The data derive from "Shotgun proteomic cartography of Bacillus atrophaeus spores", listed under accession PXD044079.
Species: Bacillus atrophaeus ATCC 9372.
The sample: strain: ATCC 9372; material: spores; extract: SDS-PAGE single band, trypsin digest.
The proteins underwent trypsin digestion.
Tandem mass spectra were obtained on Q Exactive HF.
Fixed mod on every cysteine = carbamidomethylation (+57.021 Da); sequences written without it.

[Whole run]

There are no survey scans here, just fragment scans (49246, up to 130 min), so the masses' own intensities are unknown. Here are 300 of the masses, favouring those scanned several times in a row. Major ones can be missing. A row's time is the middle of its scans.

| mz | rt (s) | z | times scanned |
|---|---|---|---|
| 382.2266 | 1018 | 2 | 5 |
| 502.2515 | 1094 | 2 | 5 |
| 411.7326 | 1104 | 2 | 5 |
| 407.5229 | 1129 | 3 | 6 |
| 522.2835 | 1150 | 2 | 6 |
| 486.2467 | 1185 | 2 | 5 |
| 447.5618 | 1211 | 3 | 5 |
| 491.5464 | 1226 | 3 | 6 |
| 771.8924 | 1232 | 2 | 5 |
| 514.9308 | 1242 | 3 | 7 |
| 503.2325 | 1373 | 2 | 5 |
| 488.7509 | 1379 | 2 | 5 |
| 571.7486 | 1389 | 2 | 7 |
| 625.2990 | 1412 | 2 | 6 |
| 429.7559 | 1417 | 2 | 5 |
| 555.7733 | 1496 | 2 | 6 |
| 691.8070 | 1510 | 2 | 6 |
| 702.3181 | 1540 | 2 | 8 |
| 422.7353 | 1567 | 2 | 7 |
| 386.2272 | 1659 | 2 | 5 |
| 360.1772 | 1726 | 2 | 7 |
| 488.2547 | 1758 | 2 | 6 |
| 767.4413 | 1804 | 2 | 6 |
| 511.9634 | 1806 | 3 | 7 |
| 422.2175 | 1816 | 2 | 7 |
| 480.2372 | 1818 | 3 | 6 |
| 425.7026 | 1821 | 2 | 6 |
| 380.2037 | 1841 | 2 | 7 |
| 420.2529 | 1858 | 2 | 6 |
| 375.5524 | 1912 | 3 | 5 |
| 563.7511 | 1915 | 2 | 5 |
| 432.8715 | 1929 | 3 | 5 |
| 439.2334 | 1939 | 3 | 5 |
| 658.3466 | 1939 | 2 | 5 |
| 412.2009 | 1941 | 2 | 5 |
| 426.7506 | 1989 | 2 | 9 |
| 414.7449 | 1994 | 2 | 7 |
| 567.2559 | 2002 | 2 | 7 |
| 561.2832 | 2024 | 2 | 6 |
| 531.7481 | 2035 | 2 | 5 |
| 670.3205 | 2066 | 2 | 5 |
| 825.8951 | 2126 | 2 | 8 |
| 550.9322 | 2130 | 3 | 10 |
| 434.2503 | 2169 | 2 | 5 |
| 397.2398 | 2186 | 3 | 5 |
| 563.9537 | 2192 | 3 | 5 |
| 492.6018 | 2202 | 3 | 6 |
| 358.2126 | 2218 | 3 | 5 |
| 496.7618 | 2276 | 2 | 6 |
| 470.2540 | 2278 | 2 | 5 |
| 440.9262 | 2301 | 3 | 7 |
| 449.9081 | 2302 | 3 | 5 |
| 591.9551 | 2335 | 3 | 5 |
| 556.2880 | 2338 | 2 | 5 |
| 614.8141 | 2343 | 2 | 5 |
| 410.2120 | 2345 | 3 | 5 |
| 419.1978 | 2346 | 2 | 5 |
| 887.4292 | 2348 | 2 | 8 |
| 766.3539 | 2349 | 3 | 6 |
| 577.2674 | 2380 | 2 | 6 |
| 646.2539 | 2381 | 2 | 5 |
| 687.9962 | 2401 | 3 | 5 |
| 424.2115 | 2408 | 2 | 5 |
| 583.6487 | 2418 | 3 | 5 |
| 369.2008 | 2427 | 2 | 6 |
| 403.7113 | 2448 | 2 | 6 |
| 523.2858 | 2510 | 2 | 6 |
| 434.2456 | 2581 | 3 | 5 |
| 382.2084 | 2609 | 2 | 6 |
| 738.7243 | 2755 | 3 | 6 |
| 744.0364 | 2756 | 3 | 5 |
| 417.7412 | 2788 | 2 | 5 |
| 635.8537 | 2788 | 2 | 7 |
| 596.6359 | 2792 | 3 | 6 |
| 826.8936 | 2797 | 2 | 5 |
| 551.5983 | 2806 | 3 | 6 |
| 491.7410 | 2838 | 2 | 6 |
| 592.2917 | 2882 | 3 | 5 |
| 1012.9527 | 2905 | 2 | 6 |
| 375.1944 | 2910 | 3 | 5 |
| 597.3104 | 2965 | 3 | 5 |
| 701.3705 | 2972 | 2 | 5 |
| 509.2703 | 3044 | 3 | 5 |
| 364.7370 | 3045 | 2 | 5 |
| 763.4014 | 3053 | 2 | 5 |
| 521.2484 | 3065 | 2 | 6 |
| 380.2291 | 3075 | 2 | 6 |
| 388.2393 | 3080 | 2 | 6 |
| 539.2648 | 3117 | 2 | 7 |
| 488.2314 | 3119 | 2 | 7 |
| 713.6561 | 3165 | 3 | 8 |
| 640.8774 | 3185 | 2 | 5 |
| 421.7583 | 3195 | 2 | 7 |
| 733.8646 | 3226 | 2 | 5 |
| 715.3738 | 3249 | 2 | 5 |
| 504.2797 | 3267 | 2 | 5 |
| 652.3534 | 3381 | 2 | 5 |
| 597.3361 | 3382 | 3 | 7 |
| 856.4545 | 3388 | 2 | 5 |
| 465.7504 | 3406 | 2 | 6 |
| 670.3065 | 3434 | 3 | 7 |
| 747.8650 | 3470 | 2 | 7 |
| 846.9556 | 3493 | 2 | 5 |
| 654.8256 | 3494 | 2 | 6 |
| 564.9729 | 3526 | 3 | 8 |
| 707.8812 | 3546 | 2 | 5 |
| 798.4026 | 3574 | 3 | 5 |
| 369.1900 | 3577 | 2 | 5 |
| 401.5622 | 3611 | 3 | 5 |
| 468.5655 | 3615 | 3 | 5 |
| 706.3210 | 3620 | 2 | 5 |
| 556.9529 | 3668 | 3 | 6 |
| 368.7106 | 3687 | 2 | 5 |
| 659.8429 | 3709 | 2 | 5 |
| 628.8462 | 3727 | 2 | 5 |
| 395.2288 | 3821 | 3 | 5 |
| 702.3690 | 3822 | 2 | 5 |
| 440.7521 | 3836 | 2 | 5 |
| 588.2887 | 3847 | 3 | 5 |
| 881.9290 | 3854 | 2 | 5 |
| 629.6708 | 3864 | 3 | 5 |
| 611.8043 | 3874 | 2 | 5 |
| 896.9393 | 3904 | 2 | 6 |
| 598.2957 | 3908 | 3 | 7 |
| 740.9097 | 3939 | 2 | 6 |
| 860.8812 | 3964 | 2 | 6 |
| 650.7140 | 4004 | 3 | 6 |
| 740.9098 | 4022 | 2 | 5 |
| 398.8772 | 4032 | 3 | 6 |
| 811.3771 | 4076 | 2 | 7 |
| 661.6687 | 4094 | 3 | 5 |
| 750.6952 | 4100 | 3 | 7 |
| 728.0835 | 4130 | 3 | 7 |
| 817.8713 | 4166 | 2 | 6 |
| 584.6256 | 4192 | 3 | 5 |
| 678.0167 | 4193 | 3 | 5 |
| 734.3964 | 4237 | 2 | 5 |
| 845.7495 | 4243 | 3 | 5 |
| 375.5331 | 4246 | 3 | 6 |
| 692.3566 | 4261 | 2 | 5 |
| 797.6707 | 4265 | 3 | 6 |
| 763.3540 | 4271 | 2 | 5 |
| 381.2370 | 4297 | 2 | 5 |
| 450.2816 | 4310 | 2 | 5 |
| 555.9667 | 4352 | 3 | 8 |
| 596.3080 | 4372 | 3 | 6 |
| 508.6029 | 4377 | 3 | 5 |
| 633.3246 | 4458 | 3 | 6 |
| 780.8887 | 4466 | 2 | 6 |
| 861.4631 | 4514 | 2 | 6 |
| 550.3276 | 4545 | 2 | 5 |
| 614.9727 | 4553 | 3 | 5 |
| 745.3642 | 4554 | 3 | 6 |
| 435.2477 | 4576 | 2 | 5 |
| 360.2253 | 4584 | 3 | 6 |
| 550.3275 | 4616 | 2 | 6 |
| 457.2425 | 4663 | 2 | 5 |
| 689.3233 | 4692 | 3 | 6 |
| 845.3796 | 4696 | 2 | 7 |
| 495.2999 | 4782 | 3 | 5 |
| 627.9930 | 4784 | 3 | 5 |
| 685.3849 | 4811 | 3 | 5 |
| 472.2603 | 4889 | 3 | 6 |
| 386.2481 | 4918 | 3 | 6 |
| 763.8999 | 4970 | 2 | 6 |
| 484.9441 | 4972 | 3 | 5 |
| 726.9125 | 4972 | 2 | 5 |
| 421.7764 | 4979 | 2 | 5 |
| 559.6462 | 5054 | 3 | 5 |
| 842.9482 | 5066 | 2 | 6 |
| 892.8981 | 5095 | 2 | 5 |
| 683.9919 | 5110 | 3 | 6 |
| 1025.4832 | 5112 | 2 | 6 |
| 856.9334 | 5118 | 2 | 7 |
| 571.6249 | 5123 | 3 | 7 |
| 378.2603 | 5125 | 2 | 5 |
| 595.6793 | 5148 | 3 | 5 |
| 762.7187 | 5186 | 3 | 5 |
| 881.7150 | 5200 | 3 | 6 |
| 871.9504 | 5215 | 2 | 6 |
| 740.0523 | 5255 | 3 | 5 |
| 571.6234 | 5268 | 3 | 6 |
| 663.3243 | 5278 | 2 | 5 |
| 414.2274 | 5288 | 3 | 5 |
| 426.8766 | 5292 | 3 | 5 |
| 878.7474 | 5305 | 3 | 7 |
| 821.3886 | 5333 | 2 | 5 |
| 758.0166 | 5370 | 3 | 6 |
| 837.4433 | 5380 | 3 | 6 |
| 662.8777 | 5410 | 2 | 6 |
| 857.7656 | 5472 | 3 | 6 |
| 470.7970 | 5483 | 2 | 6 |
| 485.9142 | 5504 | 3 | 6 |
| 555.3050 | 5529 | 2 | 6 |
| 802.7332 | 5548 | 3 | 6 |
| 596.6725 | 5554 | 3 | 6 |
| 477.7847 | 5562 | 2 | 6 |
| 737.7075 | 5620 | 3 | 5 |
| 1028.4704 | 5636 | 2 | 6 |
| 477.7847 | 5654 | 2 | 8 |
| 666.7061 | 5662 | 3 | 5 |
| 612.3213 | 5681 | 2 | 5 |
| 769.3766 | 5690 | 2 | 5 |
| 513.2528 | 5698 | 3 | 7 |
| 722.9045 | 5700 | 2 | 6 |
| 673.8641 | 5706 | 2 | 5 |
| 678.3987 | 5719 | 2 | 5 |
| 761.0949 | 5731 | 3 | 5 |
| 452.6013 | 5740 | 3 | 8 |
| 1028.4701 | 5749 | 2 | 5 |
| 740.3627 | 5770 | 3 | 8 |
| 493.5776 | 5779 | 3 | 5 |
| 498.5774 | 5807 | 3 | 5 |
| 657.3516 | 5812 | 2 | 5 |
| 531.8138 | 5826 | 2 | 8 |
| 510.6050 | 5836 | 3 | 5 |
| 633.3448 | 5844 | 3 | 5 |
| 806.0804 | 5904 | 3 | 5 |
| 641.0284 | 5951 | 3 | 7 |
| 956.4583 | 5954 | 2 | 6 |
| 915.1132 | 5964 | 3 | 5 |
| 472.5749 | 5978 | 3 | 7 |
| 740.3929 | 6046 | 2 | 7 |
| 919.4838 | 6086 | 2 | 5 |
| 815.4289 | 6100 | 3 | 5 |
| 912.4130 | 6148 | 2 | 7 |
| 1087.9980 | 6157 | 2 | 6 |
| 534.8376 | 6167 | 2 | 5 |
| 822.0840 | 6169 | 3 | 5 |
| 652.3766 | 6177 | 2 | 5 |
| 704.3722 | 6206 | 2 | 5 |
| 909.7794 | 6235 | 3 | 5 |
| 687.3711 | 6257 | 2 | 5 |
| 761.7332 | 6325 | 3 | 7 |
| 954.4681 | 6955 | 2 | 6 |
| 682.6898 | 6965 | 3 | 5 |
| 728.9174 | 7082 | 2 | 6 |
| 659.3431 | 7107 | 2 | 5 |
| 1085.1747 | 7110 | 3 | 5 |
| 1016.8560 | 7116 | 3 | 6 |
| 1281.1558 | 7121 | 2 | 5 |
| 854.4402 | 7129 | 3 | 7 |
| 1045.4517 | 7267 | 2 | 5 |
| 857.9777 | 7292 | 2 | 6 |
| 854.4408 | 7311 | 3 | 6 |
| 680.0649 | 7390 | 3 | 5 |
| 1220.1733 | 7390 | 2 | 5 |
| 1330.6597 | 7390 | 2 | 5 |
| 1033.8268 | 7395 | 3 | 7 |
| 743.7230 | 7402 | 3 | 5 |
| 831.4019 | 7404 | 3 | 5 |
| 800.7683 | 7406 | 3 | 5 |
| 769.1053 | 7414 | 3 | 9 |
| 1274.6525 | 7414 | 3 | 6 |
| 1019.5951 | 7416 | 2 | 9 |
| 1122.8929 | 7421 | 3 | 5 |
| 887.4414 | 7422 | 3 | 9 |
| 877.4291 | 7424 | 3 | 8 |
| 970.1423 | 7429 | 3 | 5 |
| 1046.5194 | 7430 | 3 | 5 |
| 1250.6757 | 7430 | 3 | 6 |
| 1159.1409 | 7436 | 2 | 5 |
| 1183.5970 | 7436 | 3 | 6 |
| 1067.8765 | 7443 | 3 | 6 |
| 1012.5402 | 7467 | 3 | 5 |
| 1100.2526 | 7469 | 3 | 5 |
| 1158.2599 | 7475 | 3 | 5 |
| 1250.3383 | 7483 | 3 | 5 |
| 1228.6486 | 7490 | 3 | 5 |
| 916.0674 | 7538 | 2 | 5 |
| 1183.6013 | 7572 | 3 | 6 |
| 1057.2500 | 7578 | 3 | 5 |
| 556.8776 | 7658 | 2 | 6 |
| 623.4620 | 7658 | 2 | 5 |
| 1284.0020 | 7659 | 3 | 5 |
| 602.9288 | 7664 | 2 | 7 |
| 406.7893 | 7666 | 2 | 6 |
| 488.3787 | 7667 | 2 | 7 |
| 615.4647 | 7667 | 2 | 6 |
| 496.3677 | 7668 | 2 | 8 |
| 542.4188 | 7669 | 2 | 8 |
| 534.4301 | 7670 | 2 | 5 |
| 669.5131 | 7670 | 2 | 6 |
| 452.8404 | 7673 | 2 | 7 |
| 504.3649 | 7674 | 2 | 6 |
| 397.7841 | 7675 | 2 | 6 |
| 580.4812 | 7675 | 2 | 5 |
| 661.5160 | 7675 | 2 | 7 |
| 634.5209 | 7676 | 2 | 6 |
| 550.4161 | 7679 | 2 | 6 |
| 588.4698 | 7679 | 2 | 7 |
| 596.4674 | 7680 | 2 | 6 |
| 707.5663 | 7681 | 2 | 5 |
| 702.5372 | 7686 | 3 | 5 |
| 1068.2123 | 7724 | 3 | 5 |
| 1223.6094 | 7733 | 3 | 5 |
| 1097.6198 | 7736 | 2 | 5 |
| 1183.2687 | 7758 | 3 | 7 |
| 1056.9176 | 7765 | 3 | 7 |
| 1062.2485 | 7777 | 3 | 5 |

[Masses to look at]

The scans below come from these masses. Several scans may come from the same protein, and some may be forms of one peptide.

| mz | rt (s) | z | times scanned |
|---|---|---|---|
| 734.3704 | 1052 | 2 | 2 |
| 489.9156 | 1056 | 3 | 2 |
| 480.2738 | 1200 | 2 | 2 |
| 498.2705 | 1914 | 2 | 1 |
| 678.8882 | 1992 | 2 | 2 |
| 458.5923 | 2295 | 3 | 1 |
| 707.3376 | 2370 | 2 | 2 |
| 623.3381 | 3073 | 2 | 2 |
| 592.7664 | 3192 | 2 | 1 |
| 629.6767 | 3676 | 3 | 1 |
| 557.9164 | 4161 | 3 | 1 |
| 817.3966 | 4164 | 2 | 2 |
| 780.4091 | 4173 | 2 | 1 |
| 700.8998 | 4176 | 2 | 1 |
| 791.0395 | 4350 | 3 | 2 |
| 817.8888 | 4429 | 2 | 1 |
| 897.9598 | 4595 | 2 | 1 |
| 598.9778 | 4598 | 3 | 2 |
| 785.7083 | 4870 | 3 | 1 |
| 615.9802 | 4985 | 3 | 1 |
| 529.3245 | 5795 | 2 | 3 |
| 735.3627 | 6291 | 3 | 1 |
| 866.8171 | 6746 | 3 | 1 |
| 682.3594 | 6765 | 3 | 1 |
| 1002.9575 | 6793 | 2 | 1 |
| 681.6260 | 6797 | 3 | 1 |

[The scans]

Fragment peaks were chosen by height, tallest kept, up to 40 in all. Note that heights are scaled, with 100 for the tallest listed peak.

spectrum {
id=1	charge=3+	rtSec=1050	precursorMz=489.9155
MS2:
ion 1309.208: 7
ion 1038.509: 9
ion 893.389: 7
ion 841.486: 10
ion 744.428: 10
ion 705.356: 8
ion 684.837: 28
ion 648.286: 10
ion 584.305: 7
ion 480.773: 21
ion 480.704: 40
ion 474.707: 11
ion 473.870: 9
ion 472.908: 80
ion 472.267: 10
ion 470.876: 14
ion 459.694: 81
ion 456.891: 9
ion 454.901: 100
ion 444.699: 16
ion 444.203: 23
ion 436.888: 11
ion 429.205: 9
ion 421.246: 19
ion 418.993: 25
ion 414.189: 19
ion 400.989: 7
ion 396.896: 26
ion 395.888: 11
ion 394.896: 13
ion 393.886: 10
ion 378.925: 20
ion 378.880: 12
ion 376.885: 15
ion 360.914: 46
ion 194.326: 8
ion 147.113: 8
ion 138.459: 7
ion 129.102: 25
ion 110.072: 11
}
Fragment annotation:
* 684.837 = y11^2
* 129.102 = y1-18
* 648.286 = y5
* 456.891 = y11^3
* 1038.509 = y8
* 147.113 = y1
Top hit: VSDKYKVEENEK
Confidence in the match: 0.90
Protein: Phosphoglucosamine mutase (glmM, A0ABN3ZIP0)

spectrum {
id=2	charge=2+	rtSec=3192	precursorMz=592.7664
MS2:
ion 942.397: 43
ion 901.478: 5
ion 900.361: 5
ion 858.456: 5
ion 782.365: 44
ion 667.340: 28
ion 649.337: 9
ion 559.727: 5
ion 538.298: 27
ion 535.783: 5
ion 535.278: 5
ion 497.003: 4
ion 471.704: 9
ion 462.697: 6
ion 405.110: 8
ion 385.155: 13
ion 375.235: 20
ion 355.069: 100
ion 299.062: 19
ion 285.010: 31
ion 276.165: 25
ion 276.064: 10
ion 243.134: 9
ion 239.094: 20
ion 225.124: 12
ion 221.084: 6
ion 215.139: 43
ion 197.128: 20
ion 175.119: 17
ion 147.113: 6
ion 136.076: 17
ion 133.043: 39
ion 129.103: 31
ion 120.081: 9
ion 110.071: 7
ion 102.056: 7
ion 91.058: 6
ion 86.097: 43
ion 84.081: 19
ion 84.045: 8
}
Fragment annotation:
* 782.365 = y6
* 942.397 = y7
* 215.139 = a2
* 86.097 = L/I immonium
* 133.043 = C(cam) immonium
* 667.340 = y5
* 538.298 = y4
* 276.165 = y2
* 375.235 = y3
* 175.119 = y1
* 136.076 = Y immonium
* 385.155 = b3-18
* 225.124 = b2-18
* 276.064 = int. CD
* 243.134 = b2
* 471.704 = y7^2
* 84.045 = E-18 immonium
* 405.110 = int. CDE
* 102.056 = a1
* 462.697 = y7-18^2
Top hit: ELCDEYVTR
Confidence in the match: 0.99
Protein: Phosphoglucosamine mutase (glmM, A0ABN3ZIP0)

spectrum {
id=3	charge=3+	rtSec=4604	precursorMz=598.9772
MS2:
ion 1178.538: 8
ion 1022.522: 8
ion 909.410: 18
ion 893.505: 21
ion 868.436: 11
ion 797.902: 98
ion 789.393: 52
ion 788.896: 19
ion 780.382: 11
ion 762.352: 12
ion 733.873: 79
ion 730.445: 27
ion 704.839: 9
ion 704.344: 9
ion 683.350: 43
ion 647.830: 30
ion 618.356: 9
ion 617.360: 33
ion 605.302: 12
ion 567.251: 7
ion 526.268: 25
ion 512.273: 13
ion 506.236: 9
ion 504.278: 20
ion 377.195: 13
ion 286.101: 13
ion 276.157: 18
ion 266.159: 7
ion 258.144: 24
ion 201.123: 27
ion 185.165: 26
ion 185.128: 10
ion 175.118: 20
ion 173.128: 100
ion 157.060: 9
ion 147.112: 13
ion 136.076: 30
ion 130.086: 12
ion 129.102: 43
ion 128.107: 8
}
Fragment annotation:
* 173.128 = a2
* 797.902 = y14^2
* 733.873 = y13^2
* 789.393 = y14-17^2
* 683.350 = y12^2
* 136.076 = Y immonium
* 647.830 = y11^2
* 201.123 = b2
* 175.118 = y1
* 788.896 = y14-18^2
* 512.273 = y8^2
* 377.195 = y3
* 605.302 = y5
* 506.236 = y4
Top hit: SIQTAVGDRYVVEAMR
Confidence in the match: 0.99
Protein: Phosphoglucosamine mutase (glmM, A0ABN3ZIP0)

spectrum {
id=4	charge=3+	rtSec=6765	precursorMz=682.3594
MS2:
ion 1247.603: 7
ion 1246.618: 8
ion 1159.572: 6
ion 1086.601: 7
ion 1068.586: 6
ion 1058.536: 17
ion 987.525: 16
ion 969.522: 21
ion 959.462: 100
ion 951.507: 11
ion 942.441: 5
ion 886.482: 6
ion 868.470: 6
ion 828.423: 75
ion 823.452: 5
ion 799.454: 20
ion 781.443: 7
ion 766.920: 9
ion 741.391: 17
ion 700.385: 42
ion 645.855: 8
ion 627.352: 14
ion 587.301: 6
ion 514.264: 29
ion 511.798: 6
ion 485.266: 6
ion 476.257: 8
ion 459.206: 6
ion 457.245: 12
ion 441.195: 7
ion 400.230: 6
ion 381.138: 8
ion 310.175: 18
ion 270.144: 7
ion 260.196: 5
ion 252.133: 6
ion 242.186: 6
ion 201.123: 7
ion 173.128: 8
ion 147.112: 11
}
Fragment annotation:
* 959.462 = y8
* 828.423 = y7
* 700.385 = b6
* 514.264 = y4
* 969.522 = b9-18
* 799.454 = b7
* 310.175 = y2
* 741.391 = y6
* 1058.536 = y9
* 987.525 = b9
* 627.352 = y5
* 457.245 = y3
* 147.112 = y1
* 173.128 = int. TV-28
* 1246.618 = y11
* 1086.601 = b10
* 781.443 = b7-18
* 201.123 = int. TV
* 459.206 = int. EETV
* 485.266 = b9-18^2
* 242.186 = b2
* 1159.572 = y10
* 886.482 = b8
* 400.230 = b7^2
* 868.470 = b8-18
* 1068.586 = b10-18
* 942.441 = y8-17
Top hit: LKEETVVSTVMSNLGFYK
Confidence in the match: 0.99
Protein: Phosphoglucosamine mutase (glmM, A0ABN3ZIP0)

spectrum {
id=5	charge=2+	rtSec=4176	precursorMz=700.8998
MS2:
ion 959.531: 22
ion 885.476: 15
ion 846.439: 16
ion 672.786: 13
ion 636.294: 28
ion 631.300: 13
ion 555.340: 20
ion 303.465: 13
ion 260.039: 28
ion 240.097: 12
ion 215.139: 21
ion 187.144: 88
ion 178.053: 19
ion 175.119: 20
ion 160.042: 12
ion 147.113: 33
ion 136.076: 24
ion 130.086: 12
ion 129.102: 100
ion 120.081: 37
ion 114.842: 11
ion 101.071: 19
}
Fragment annotation:
* 129.102 = y1-18
* 147.113 = y1
* 959.531 = y8
* 555.340 = b5
* 101.071 = Q immonium
* 846.439 = y7
* 885.476 = b8
* 130.086 = y1-17
Top hit: KAELLCGIQLQK
Confidence in the match: 0.90
Protein: UPF0637 protein BATR1942_05100 (BATR1942_05100, A0ABN3Z907)

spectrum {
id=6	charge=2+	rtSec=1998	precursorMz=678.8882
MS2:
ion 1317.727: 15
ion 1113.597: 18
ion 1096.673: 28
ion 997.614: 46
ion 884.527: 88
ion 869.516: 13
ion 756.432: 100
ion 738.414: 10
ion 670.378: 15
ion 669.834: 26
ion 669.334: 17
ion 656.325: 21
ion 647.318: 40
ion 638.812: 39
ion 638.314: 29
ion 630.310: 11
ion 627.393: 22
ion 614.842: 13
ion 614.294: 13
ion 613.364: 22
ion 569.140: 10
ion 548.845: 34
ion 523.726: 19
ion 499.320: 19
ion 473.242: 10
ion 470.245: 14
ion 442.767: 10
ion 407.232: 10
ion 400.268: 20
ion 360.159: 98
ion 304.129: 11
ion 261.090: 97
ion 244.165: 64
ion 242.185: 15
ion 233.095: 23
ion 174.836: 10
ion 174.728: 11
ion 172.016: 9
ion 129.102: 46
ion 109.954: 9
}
Fragment annotation:
* 756.432 = y6
* 360.159 = b3
* 261.090 = b2
* 884.527 = y7
* 244.165 = y2
* 997.614 = y8
* 129.102 = y1-18
* 548.845 = y9^2
* 1096.673 = y9
* 233.095 = a2
* 627.393 = y5
* 613.364 = y10^2
* 400.268 = y3
* 499.320 = y8^2
* 1113.597 = b9
* 670.378 = p-17^2
* 242.185 = int. LK
* 470.245 = b8-18^2
* 738.414 = y6-18
* 473.242 = b4
* 442.767 = y7^2
Top hit: MEVLKEQVRPK
Confidence in the match: 0.99
Protein: UPF0637 protein BATR1942_05100 (BATR1942_05100, A0ABN3Z907)

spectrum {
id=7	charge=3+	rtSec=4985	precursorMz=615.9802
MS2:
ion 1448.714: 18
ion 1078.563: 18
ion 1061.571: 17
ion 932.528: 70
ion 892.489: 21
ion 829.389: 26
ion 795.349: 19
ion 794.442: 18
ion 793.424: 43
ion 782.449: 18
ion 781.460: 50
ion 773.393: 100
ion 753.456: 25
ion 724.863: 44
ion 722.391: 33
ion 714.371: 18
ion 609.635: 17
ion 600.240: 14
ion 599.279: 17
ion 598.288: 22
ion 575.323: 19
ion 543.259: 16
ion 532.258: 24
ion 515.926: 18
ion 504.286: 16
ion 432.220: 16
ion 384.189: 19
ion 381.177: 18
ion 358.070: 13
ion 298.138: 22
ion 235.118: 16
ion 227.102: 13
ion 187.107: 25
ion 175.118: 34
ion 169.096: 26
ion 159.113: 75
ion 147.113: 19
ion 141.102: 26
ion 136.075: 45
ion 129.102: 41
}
Fragment annotation:
* 773.393 = y14^2
* 159.113 = a2
* 724.863 = y13^2
* 793.424 = y7
* 175.118 = y1
* 722.391 = y6
* 169.096 = b2-18
* 187.107 = b2
* 892.489 = y8
* 575.323 = y5
* 1448.714 = y13
* 1078.563 = y9
* 515.926 = y14^3
* 381.177 = b4-17
* 504.286 = y4
Top hit: SVNPPADSWVAFANSKR
Confidence in the match: 0.99
Protein: UPF0637 protein BATR1942_05100 (BATR1942_05100, A0ABN3Z907)

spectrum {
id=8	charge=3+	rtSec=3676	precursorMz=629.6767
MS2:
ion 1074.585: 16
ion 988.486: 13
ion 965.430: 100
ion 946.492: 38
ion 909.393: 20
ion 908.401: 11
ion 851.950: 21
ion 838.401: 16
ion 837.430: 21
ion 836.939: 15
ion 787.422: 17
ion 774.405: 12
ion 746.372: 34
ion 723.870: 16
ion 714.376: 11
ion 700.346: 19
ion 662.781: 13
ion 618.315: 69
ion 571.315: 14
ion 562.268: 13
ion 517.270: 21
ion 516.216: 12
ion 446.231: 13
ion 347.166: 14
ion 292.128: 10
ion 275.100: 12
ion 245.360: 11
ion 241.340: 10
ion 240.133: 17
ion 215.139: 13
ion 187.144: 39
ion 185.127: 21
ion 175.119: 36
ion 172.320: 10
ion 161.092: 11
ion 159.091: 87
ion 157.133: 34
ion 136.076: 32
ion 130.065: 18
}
Fragment annotation:
* 618.315 = y6
* 946.492 = y9
* 175.119 = y1
* 157.133 = a2
* 746.372 = y7
* 851.950 = y15^2
* 517.270 = y5
* 185.127 = b2
* 700.346 = b6
* 787.422 = y14^2
* 1074.585 = y10
* 571.315 = b5
* 347.166 = y3
* 446.231 = y4
* 714.376 = y13-18^2
Top hit: ALEKEEIKSIQTAVGDR
Confidence in the match: 0.99
Protein: Phosphoglucosamine mutase (glmM, A0ABN3ZIP0)

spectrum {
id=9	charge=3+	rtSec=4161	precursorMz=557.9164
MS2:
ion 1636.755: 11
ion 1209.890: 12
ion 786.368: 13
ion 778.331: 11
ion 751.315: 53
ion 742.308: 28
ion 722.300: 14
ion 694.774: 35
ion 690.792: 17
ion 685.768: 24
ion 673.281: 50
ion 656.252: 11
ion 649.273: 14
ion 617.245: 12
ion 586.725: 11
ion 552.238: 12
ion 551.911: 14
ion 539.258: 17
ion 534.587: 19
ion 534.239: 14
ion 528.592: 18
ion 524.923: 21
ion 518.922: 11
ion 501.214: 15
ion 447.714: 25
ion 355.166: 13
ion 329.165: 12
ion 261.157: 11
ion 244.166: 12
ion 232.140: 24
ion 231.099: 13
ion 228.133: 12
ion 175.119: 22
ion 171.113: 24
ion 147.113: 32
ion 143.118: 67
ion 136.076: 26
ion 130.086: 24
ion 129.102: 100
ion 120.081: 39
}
Fragment annotation:
* 143.118 = a2
* 751.315 = y13^2
* 694.774 = y12^2
* 742.308 = y13-18^2
* 447.714 = b8^2
* 685.768 = y12-18^2
* 232.140 = y2
* 171.113 = b2
* 175.119 = y1
* 501.214 = y13^3
* 649.273 = y6
* 551.911 = p-18^3
* 534.239 = y14^3
* 552.238 = p-17^3
Top hit: AVISEVEKEMNGDGR and a calcium ion in place of two protons (+37.947 Da), position not fixed by the fragments
Confidence in the match: 0.40
Alternative assignments: another sequence or form [0.60]
Protein: Phosphoglucosamine mutase (glmM, A0ABN3ZIP0), if the peptide is right

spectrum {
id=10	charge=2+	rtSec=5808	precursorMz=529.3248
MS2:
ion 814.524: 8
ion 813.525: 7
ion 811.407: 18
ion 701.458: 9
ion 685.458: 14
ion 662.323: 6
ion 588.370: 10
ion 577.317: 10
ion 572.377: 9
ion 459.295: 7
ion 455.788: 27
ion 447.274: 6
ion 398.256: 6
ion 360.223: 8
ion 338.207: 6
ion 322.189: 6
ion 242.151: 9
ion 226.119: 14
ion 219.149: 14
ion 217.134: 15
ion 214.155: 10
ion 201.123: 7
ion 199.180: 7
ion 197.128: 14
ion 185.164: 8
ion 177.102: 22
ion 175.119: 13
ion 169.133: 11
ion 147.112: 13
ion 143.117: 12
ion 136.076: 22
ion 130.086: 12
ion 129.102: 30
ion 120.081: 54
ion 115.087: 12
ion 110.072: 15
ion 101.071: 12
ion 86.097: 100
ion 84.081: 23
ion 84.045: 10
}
Fragment annotation:
* 86.097 = L/I immonium
* 120.081 = F immonium
* 129.102 = y1-18
* 455.788 = y8^2
* 84.081 = K-17 immonium
* 217.134 = a2
* 685.458 = y6
* 226.119 = int. PQ
* 147.112 = y1
* 101.071 = Q immonium
* 130.086 = y1-17
* 214.155 = int. QL-28
* 84.045 = Q-17 immonium
* 572.377 = y5
* 242.151 = int. QL
* 360.223 = y3
* 813.525 = y7
* 459.295 = y4
* 447.274 = y8-17^2
Top hit: FPQLLVNVK
Confidence in the match: 0.99
Protein: Phosphoglucosamine mutase (glmM, A0ABN3ZIP0)

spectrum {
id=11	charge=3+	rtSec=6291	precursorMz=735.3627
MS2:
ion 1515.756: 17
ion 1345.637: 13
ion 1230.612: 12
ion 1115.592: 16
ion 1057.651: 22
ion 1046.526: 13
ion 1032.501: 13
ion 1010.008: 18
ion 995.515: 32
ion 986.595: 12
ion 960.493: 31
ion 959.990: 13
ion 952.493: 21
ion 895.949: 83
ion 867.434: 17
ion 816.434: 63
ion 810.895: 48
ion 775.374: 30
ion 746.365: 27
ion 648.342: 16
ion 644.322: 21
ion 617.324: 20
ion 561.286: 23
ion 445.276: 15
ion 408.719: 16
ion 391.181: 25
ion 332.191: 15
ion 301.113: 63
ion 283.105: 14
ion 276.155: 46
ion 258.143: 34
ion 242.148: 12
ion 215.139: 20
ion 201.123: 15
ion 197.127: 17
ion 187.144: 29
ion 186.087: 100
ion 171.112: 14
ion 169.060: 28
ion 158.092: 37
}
Fragment annotation:
* 186.087 = b2
* 895.949 = y17^2
* 301.113 = b3
* 810.895 = y15^2
* 276.155 = y2
* 158.092 = a2
* 258.143 = y2-18
* 775.374 = y14^2
* 169.060 = b2-17
* 391.181 = y3
* 561.286 = y5
* 644.322 = y12^2
* 952.493 = y18^2
* 1010.008 = y19^2
* 867.434 = y16^2
* 1115.592 = y10
* 283.105 = b3-18
* 171.112 = int. IG
* 242.148 = int. GLA
Top hit: NADIGLAFDGDGDRLIAVDEK
Confidence in the match: 0.99
Protein: Phosphoglucosamine mutase (glmM, A0ABN3ZIP0)
Likely also present: LTASFSRPGDVLTLEGDLGAGK [z=3] - b2 215.139, y4 332.191, y5 445.276, y7 617.324, y8 746.365, y10 960.493, b10 1032.501

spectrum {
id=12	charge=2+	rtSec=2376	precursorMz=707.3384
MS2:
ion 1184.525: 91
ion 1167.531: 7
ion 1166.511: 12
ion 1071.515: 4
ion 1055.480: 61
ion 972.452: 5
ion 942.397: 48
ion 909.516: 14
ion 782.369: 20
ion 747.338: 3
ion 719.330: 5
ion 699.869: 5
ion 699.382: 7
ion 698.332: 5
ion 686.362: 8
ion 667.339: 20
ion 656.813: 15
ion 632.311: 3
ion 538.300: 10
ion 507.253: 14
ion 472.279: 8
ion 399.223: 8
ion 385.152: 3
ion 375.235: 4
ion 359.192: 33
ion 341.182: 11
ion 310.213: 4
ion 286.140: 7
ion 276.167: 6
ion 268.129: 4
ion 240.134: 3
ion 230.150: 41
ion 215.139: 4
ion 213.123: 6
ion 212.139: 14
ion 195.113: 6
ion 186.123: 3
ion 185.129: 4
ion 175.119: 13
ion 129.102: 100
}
Against scan 2, the neutral mass is about 229.14 Da heavier. Shared peaks include that scan's y1, y2, y3, y4, y5, y6 and y7. Shifted by that mass: scan 2's b2 to 472.279 (b4 here).
Fragment annotation:
* 1184.525 = y9
* 1055.480 = y8
* 942.397 = y7
* 230.150 = b2
* 359.192 = b3
* 782.369 = y6
* 667.339 = y5
* 656.813 = y10^2
* 212.139 = b2-18
* 175.119 = y1
* 1166.511 = y9-18
* 341.182 = b3-18
* 538.300 = y4
* 472.279 = b4
* 213.123 = b2-17
* 276.167 = y2
* 698.332 = p-18^2
* 375.235 = y3
* 632.311 = b5
* 747.338 = b6
Top hit: TKELCDEYVTR
Confidence in the match: 0.99
Protein: Phosphoglucosamine mutase (glmM, A0ABN3ZIP0)

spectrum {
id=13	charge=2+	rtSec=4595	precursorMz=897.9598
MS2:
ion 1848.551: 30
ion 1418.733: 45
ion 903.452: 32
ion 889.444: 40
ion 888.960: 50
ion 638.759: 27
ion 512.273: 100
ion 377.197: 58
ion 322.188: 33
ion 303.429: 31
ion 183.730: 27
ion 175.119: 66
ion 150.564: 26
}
The same neutral mass as scan 3, at another charge and at about the same time. The peaks in common include that scan's y1, y3 and y8^2.
Fragment annotation:
* 512.273 = y8^2
* 175.119 = y1
* 377.197 = y3
* 888.960 = p-18^2
* 1418.733 = b13
* 889.444 = p-17^2
Top hit: SIQTAVGDRYVVEAMR
Confidence in the match: 0.60
Alternative assignments: another sequence or form [0.40]
Protein: Phosphoglucosamine mutase (glmM, A0ABN3ZIP0), if the peptide is right

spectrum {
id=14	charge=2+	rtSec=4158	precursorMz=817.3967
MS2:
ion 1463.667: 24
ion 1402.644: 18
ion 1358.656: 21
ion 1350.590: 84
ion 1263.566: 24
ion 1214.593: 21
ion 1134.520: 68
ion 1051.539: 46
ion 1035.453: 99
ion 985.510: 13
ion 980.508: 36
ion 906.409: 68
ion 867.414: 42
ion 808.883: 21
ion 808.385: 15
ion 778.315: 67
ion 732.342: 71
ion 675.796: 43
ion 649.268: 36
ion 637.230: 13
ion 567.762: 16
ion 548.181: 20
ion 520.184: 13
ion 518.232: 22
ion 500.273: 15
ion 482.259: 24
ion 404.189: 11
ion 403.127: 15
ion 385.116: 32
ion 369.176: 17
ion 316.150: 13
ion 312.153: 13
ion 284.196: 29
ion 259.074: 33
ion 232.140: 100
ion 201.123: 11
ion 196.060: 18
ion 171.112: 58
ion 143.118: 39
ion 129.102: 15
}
Fragment annotation:
* 232.140 = y2
* 1035.453 = y9
* 1350.590 = y12
* 732.342 = y13^2
* 906.409 = y8
* 1134.520 = y10
* 778.315 = y7
* 171.112 = b2
* 675.796 = y12^2
* 143.118 = a2
* 649.268 = y6
* 284.196 = b3
* 1263.566 = y11
* 1463.667 = y13
* 482.259 = b5-18
* 518.232 = y5
* 808.883 = p-17^2
* 1402.644 = b13
* 567.762 = y10^2
* 808.385 = p-18^2
* 500.273 = b5
* 985.510 = b9
* 316.150 = int. SEV
* 201.123 = int. IS
* 404.189 = y4
Top hit: AVISEVEKEMNGDGR
Confidence in the match: 0.99
Protein: Phosphoglucosamine mutase (glmM, A0ABN3ZIP0)
Likely also present: EM[+15.9949]GSYALNNYTEVK [z=2] - y7 867.414, y8 980.508, y9 1051.539, y12 1358.656

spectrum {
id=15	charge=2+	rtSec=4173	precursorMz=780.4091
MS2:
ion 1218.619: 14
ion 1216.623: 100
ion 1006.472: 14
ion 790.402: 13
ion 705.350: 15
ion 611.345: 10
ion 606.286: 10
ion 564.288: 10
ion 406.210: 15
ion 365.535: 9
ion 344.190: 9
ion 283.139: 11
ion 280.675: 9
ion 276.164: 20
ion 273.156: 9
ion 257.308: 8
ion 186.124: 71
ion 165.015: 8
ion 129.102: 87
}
Fragment annotation:
* 1216.623 = y11
* 129.102 = y1-18
* 406.210 = y3
* 1006.472 = y9
* 790.402 = y7
* 606.286 = y5
* 344.190 = b4
* 273.156 = int. SGK
Top hit: ASGKPLSELAAEMQK
Confidence in the match: 0.90
Protein: Phosphoglucosamine mutase (glmM, A0ABN3ZIP0)

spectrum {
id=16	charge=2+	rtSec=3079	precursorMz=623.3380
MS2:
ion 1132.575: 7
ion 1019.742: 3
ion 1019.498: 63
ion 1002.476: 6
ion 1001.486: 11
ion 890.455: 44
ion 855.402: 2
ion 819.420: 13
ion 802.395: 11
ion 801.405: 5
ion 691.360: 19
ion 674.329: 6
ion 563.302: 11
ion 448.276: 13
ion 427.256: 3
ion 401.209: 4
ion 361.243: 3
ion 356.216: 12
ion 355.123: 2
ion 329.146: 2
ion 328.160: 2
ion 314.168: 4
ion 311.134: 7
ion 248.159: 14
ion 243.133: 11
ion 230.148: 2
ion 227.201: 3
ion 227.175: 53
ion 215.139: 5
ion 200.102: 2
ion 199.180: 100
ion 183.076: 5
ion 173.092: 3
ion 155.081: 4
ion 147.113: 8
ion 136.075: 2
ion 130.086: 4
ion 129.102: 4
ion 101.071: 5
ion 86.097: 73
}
Fragment annotation:
* 199.180 = a2
* 86.097 = L/I immonium
* 1019.498 = y9
* 227.175 = b2
* 890.455 = y8
* 691.360 = y6
* 248.159 = y2
* 819.420 = y7
* 448.276 = y4
* 356.216 = b3
* 563.302 = y5
* 802.395 = y7-17
* 243.133 = int. LE
* 1001.486 = y9-18
* 147.113 = y1
* 1132.575 = y10
* 311.134 = int. EAQ-18
* 674.329 = y6-17
* 1002.476 = y9-17
* 215.139 = int. IT
* 101.071 = Q immonium
* 801.405 = y7-18
* 130.086 = y1-17
* 401.209 = y7-18^2
* 129.102 = y1-18
* 314.168 = int. LEA
* 361.243 = y3
* 427.256 = b4
* 230.148 = y2-18
* 200.102 = int. AQ
* 329.146 = int. EAQ
* 328.160 = int. AQQ
Top hit: LLEAQQDSITK
Confidence in the match: 0.99
Protein: UPF0637 protein BATR1942_05100 (BATR1942_05100, A0ABN3Z907)

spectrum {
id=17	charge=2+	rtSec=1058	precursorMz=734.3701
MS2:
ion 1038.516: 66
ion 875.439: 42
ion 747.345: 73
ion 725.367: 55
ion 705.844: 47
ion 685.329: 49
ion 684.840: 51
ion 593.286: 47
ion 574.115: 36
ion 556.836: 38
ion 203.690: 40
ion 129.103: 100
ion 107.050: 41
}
Fragment annotation:
* 129.103 = y1-18
* 747.345 = y6
* 1038.516 = y8
* 725.367 = p-18^2
* 684.840 = y11^2
* 593.286 = b5
* 875.439 = y7
Top hit: VSDKYKVEENEK
Confidence in the match: 0.90
Protein: Phosphoglucosamine mutase (glmM, A0ABN3ZIP0)

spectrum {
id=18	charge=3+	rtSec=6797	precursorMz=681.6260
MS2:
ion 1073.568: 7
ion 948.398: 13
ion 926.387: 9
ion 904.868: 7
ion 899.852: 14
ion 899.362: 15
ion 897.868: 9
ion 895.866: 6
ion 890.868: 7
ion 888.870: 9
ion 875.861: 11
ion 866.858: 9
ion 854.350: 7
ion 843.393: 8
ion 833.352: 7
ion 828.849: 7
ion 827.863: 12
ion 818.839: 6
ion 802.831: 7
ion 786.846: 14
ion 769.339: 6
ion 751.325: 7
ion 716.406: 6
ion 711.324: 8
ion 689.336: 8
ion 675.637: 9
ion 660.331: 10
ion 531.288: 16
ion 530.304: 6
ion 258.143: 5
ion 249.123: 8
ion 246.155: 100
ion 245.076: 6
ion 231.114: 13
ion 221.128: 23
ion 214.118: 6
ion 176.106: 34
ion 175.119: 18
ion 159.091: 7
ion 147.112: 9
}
Fragment annotation:
* 246.155 = y2
* 221.128 = a2
* 175.119 = y1
* 531.288 = y5
* 231.114 = b2-18
* 948.398 = y16^2
* 660.331 = y6
* 897.868 = y15^2
* 888.870 = y15-18^2
* 249.123 = b2
* 833.352 = y14^2
Top hit: FTEEDFNTFTIEGLDAR + a calcium ion in place of two protons (+37.947 Da) (site open)
Confidence in the match: 0.40
Alternative assignments: another sequence or form [0.60]
Protein: UPF0637 protein BATR1942_05100 (BATR1942_05100, A0ABN3Z907), if the peptide is right

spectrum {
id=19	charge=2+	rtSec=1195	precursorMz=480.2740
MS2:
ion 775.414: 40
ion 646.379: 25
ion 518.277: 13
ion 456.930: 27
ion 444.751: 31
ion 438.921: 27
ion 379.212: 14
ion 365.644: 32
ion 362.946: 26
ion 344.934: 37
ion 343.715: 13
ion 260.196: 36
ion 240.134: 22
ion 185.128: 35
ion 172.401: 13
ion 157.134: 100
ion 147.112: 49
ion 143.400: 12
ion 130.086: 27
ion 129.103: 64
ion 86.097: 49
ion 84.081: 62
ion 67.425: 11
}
Fragment annotation:
* 157.134 = a2
* 129.103 = y1-18
* 84.081 = K-17 immonium
* 86.097 = L/I immonium
* 147.112 = y1
* 775.414 = y6
* 260.196 = y2
* 185.128 = b2
* 444.751 = y7^2
* 130.086 = y1-17
* 646.379 = y5
* 379.212 = y6-18^2
* 518.277 = y4
Top hit: ALEKEEIK
Confidence in the match: 0.99
Protein: Phosphoglucosamine mutase (glmM, A0ABN3ZIP0)

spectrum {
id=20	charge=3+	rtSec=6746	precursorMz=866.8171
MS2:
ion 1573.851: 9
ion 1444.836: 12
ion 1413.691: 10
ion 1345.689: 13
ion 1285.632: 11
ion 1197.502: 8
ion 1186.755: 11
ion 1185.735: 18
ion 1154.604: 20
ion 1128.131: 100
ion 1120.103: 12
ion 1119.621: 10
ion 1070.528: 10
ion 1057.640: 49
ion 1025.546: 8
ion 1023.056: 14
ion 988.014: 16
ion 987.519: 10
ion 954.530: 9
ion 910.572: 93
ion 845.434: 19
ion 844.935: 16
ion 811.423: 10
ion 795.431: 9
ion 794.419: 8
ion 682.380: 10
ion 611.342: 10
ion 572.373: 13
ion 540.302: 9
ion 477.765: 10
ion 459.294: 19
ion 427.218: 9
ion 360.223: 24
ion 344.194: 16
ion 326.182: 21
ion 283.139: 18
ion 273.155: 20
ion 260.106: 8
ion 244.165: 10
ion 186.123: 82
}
Relative to scan 10, the neutral mass is about 1540.79 Da heavier. Shared peaks include scan 10's y3, y4 and y5.
Fragment annotation:
* 1128.131 = y20^2
* 910.572 = y8
* 186.123 = int. GK
* 1057.640 = y9
* 360.223 = y3
* 326.182 = b4-18
* 273.155 = int. SGK
* 1154.604 = b12
* 459.294 = y4
* 845.434 = b16^2 isotope
* 1185.735 = y10
* 344.194 = b4
* 844.935 = b16^2
* 1023.056 = y18^2
* 572.373 = y5
* 1120.103 = b21^2
* 1444.836 = y12
* 1285.632 = b13
* 611.342 = int. PLSELA
* 1413.691 = b14
* 477.765 = b10^2
* 1119.621 = y20-17^2
* 954.530 = b10
* 540.302 = int. PLSEL
* 427.218 = int. PLSE
* 1573.851 = y13
* 1025.546 = b11
* 260.106 = int. MQ
Top hit: ASGKPLSELAAEMQKFPQLLVNVK
Confidence in the match: 0.99
Protein: Phosphoglucosamine mutase (glmM, A0ABN3ZIP0)

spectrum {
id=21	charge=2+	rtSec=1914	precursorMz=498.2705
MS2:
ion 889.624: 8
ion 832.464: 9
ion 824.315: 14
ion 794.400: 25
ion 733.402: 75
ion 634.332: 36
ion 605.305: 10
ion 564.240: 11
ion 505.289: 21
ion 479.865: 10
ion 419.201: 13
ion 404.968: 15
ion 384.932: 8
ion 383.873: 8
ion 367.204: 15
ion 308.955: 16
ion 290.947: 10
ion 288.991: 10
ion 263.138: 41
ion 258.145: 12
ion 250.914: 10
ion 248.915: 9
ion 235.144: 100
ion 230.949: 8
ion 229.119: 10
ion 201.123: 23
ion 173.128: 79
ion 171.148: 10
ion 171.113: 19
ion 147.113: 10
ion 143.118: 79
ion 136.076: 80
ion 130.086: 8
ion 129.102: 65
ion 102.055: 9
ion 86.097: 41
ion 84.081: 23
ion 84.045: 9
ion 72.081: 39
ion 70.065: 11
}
Fragment annotation:
* 235.144 = a2
* 136.076 = Y immonium
* 733.402 = y6
* 129.102 = y1-18
* 263.138 = b2
* 72.081 = V immonium
* 634.332 = y5
* 84.081 = K-17 immonium
* 201.123 = int. VE-28
* 505.289 = y4
* 367.204 = y6^2
* 229.119 = int. VE
* 147.113 = y1
* 84.045 = E-18 immonium
* 832.464 = y7
* 102.055 = E immonium
* 130.086 = y1-17
Top hit: YVVEAMRK
Confidence in the match: 0.99
Protein: Phosphoglucosamine mutase (glmM, A0ABN3ZIP0)

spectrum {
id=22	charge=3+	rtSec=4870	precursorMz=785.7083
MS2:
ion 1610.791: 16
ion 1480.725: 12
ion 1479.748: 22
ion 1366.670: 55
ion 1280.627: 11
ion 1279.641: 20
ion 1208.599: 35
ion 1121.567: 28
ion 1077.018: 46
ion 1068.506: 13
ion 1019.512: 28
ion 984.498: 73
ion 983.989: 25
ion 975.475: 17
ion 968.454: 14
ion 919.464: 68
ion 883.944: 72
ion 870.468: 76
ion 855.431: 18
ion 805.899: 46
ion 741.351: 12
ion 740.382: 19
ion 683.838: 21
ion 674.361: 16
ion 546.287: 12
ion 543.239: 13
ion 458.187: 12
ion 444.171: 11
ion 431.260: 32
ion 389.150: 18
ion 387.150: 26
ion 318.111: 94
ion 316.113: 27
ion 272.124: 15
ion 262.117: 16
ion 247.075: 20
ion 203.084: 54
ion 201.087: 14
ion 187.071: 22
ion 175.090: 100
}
Fragment annotation:
* 175.090 = a2
* 318.111 = b3
* 870.468 = y8
* 883.944 = y17^2
* 919.464 = y18^2
* 1366.670 = y13
* 203.084 = b2
* 805.899 = y15^2
* 1077.018 = y21^2
* 1208.599 = y11
* 431.260 = y4
* 1121.567 = y10
* 1019.512 = y20^2
* 316.113 = int. DAE
* 387.150 = int. DAEA
* 983.989 = y19^2
* 1479.748 = y14
* 187.071 = int. DA
* 683.838 = y13^2
* 247.075 = int. MD
* 1279.641 = y12
* 740.382 = y14^2
* 389.150 = b4
* 855.431 = y16^2
* 975.475 = y19-17^2
* 1610.791 = y15
* 272.124 = int. AEA
* 201.087 = int. AE
* 1068.506 = y21-17^2
* 546.287 = y5
Top hit: AMDAEAGVMISASHNPVQDNGIK
Confidence in the match: 0.99
Protein: Phosphoglucosamine mutase (glmM, A0ABN3ZIP0)

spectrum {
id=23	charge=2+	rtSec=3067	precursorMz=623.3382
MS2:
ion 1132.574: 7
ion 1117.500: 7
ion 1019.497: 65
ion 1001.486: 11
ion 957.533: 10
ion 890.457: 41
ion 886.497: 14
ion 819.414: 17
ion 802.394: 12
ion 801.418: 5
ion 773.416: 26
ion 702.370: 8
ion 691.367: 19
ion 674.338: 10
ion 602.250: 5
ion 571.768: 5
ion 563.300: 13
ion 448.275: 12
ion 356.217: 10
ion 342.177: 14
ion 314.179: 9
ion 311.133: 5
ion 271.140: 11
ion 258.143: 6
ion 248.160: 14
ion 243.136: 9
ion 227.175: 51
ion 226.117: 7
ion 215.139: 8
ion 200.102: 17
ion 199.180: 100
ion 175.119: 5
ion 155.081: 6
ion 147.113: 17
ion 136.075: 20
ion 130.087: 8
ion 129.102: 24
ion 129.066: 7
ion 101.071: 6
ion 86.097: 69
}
The same precursor as scan 16 and at about the same time. The peaks in common include scan 16's y2, y4, y5, y6, y7, y8, y9 and y10.
Fragment annotation:
* 199.180 = a2
* 86.097 = L/I immonium
* 1019.497 = y9
* 227.175 = b2
* 890.457 = y8
* 129.102 = y1-18
* 691.367 = y6
* 200.102 = int. AQ
* 819.414 = y7
* 147.113 = y1
* 248.160 = y2
* 563.300 = y5
* 448.275 = y4
* 802.394 = y7-17
* 1001.486 = y9-18
* 674.338 = y6-17
* 356.217 = b3
* 215.139 = int. IT
* 130.087 = y1-17
* 1132.574 = y10
* 101.071 = Q immonium
Top hit: LLEAQQDSITK
Confidence in the match: 0.99
Protein: UPF0637 protein BATR1942_05100 (BATR1942_05100, A0ABN3Z907)

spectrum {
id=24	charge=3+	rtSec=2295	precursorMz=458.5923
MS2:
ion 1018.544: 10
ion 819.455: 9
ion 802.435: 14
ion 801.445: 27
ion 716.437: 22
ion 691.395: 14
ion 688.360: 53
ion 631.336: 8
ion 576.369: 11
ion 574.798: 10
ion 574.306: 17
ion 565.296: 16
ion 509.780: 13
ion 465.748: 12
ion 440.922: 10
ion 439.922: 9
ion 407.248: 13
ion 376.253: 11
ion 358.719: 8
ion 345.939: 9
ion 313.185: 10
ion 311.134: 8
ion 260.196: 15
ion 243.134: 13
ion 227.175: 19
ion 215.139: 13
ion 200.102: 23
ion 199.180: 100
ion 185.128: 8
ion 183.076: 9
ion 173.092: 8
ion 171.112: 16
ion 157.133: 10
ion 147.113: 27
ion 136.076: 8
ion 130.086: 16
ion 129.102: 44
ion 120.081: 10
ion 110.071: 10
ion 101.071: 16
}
Against scan 23, the neutral mass is about 128.09 Da heavier. Shared peaks include that scan's b2 and y1. Moved by the same mass: that scan's y2 to 376.253 (y3 here), y4 to 576.369 (y5 here), y5 to 691.395 (y6 here), y6 to 819.455 (y7 here), y8 to 1018.544 (y9 here).
Fragment annotation:
* 199.180 = a2
* 129.102 = y1-18
* 801.445 = y7-18
* 147.113 = y1
* 200.102 = int. AQ
* 227.175 = b2
* 574.306 = y10^2
* 101.071 = Q immonium
* 130.086 = y1-17
* 565.296 = y10-18^2
* 691.395 = y6
* 802.435 = y7-17
* 243.134 = int. LE
* 509.780 = y9^2
* 215.139 = int. IT
* 465.748 = y8-17^2
* 376.253 = y3
* 576.369 = y5
* 1018.544 = y9
* 819.455 = y7
Top hit: LLEAQQDSITKK
Confidence in the match: 0.99
Protein: UPF0637 protein BATR1942_05100 (BATR1942_05100, A0ABN3Z907)

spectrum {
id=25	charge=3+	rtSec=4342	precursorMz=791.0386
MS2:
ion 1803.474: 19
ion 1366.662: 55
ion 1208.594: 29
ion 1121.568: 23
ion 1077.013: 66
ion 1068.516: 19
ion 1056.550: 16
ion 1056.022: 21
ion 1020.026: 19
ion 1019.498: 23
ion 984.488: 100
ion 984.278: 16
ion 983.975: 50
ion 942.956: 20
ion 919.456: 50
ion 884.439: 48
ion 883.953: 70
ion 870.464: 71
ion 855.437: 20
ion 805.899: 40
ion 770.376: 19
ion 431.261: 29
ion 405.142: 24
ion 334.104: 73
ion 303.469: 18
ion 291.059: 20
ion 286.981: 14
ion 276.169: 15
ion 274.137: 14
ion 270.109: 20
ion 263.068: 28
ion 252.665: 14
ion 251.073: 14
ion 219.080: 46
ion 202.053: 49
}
Relative to scan 22, the neutral mass is about 15.99 Da heavier. Recurring here: scan 22's y13, y15^2, y16^2, y17^2, y18^2, y19^2, y20^2 and y21^2. Moved by the same mass: scan 22's b2 to 219.080, b3 to 334.104, b4 to 405.142.
Fragment annotation:
* 984.488 = y9
* 334.104 = b3
* 870.464 = y8
* 883.953 = y17^2
* 1077.013 = y21^2
* 1366.662 = y13
* 919.456 = y18^2
* 983.975 = y19^2
* 219.080 = b2
* 805.899 = y15^2
* 431.261 = y4
* 1208.594 = y11
* 263.068 = int. M[+15.9949]D
* 405.142 = b4
* 1019.498 = y20^2
* 1121.568 = y10
* 855.437 = y16^2
* 270.109 = b3-64
* 1068.516 = y21-17^2
Top hit: AM[+15.9949]DAEAGVMISASHNPVQDNGIK
Confidence in the match: 0.99
Protein: Phosphoglucosamine mutase (glmM, A0ABN3ZIP0)

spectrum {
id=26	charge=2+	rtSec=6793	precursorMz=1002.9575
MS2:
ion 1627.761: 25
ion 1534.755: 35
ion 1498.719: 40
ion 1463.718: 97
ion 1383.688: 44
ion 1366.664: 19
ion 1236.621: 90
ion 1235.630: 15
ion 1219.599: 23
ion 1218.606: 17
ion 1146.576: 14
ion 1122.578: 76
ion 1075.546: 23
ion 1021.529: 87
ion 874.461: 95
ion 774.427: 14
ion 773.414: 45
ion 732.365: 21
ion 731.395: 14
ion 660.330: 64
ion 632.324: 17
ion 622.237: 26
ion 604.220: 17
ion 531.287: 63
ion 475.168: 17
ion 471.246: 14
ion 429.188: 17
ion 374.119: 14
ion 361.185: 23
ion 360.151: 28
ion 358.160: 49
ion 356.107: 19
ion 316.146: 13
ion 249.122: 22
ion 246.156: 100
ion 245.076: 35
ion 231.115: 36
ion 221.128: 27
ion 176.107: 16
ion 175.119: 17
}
Fragment annotation:
* 246.156 = y2
* 874.461 = y8
* 1236.621 = y11
* 1021.529 = y9
* 1122.578 = y10
* 660.330 = y6
* 531.287 = y5
* 773.414 = y7
* 1383.688 = y12
* 1498.719 = y13
* 231.115 = b2-18
* 245.076 = int. ED
* 360.151 = b3-18
* 221.128 = a2
* 622.237 = b5
* 1627.761 = y14
* 361.185 = y3
* 1219.599 = y11-17
* 249.122 = b2
* 1366.664 = y12-17
* 356.107 = int. EED-18
* 604.220 = b5-18
* 475.168 = int. TEED
* 175.119 = y1
* 1218.606 = y11-18
* 374.119 = int. EED
Top hit: FTEEDFNTFTIEGLDAR
Confidence in the match: 0.90
Protein: UPF0637 protein BATR1942_05100 (BATR1942_05100, A0ABN3Z907)

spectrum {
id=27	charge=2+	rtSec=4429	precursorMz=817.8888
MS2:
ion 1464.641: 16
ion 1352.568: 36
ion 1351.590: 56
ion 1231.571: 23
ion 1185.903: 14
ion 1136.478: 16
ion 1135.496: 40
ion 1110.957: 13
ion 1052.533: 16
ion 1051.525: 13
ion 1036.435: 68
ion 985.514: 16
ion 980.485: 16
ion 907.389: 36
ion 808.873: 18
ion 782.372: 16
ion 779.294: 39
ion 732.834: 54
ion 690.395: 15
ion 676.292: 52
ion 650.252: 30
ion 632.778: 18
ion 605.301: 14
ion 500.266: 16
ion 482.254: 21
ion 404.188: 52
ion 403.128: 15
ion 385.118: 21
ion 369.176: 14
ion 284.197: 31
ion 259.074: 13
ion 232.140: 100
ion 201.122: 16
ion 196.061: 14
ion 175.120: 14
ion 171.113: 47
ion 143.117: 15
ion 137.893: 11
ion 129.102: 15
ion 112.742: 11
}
Compared with scan 14, this peptide measures about 0.98 Da heavier. The peaks in common include that scan's b2, b3, b5, b9, y2 and y4. Moved by the same mass: scan 14's y6 to 650.252, y7 to 779.294, y8 to 907.389, y9 to 1036.435, y10 to 1135.496.
Fragment annotation:
* 232.140 = y2
* 1036.435 = y9
* 1351.590 = y12
* 732.834 = y13^2
* 404.188 = y4
* 676.292 = y12^2
* 171.113 = b2
* 1135.496 = y10
* 779.294 = y7
* 907.389 = y8
* 284.197 = b3
* 650.252 = y6
* 1231.571 = b11
* 482.254 = b5-18
* 808.873 = p-18^2
* 632.778 = y11^2
* 985.514 = b9
* 500.266 = b5
* 1464.641 = y13
* 201.122 = int. IS
* 782.372 = y14^2
* 143.117 = a2
* 175.120 = y1
Top hit: AVISEVEKEMN[+0.9840]GDGR
Confidence in the match: 0.99
Protein: Phosphoglucosamine mutase (glmM, A0ABN3ZIP0)

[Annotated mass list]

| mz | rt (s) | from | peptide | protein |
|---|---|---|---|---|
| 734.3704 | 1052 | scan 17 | VSDKYKVEENEK | glmM |
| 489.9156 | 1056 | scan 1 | VSDKYKVEENEK | glmM |
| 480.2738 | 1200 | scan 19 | ALEKEEIK | glmM |
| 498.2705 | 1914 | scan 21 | YVVEAMRK | glmM |
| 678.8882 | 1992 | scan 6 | MEVLKEQVRPK | UPF0637 protein BATR1942_05100 (A0ABN3Z907) |
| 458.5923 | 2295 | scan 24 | LLEAQQDSITKK | UPF0637 protein BATR1942_05100 (A0ABN3Z907) |
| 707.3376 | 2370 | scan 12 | TKELCDEYVTR | glmM |
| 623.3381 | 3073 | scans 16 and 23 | LLEAQQDSITK | UPF0637 protein BATR1942_05100 (A0ABN3Z907) |
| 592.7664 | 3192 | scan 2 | ELCDEYVTR | glmM |
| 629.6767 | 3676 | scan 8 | ALEKEEIKSIQTAVGDR | glmM |
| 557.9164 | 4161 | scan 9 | AVISEVEKEMNGDGR with a calcium ion in place of two protons (+37.947 Da); the site is not settled (only a guess) | glmM, if the peptide is right |
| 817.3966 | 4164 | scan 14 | AVISEVEKEMNGDGR | glmM |
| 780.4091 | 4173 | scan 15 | ASGKPLSELAAEMQK | glmM |
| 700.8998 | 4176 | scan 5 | KAELLCGIQLQK | UPF0637 protein BATR1942_05100 (A0ABN3Z907) |
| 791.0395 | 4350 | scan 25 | AM[+15.9949]DAEAGVMISASHNPVQDNGIK | glmM |
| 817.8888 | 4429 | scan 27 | AVISEVEKEMN[+0.9840]GDGR | glmM |
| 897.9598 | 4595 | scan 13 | SIQTAVGDRYVVEAMR (uncertain) | glmM, if the peptide is right |
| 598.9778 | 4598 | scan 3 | SIQTAVGDRYVVEAMR | glmM |
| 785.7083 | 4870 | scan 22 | AMDAEAGVMISASHNPVQDNGIK | glmM |
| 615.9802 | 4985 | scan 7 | SVNPPADSWVAFANSKR | UPF0637 protein BATR1942_05100 (A0ABN3Z907) |
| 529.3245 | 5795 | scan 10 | FPQLLVNVK | glmM |
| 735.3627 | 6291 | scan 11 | NADIGLAFDGDGDRLIAVDEK | glmM |
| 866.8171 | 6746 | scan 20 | ASGKPLSELAAEMQKFPQLLVNVK | glmM |
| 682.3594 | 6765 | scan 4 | LKEETVVSTVMSNLGFYK | glmM |
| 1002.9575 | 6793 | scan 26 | FTEEDFNTFTIEGLDAR | UPF0637 protein BATR1942_05100 (A0ABN3Z907) |
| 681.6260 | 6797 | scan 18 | FTEEDFNTFTIEGLDAR, carrying a calcium ion in place of two protons (+37.947 Da) at an undetermined site (only a guess) | UPF0637 protein BATR1942_05100 (A0ABN3Z907), if the peptide is right |

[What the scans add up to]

- Scans 1, 2, 3, 4, 8, 10, 11, 12, 14, 15, 17, 19, 20, 21, 22, 25 and 27: 14 peptides of Phosphoglucosamine mutase (glmM, A0ABN3ZIP0). These scans cover residues 88-110, 232-252, 275-317, 354-389, 392-406 and 426-436 of its 448 residues. Scans 9 and 13 may belong here too.
- Scans 5, 6, 7, 16, 23, 24 and 26: 6 peptides of UPF0637 protein BATR1942_05100 (BATR1942_05100, A0ABN3Z907). These scans cover residues 6-33, 64-80, 116-127 and 166-177 of its 212 residues. Scan 18 may belong here too.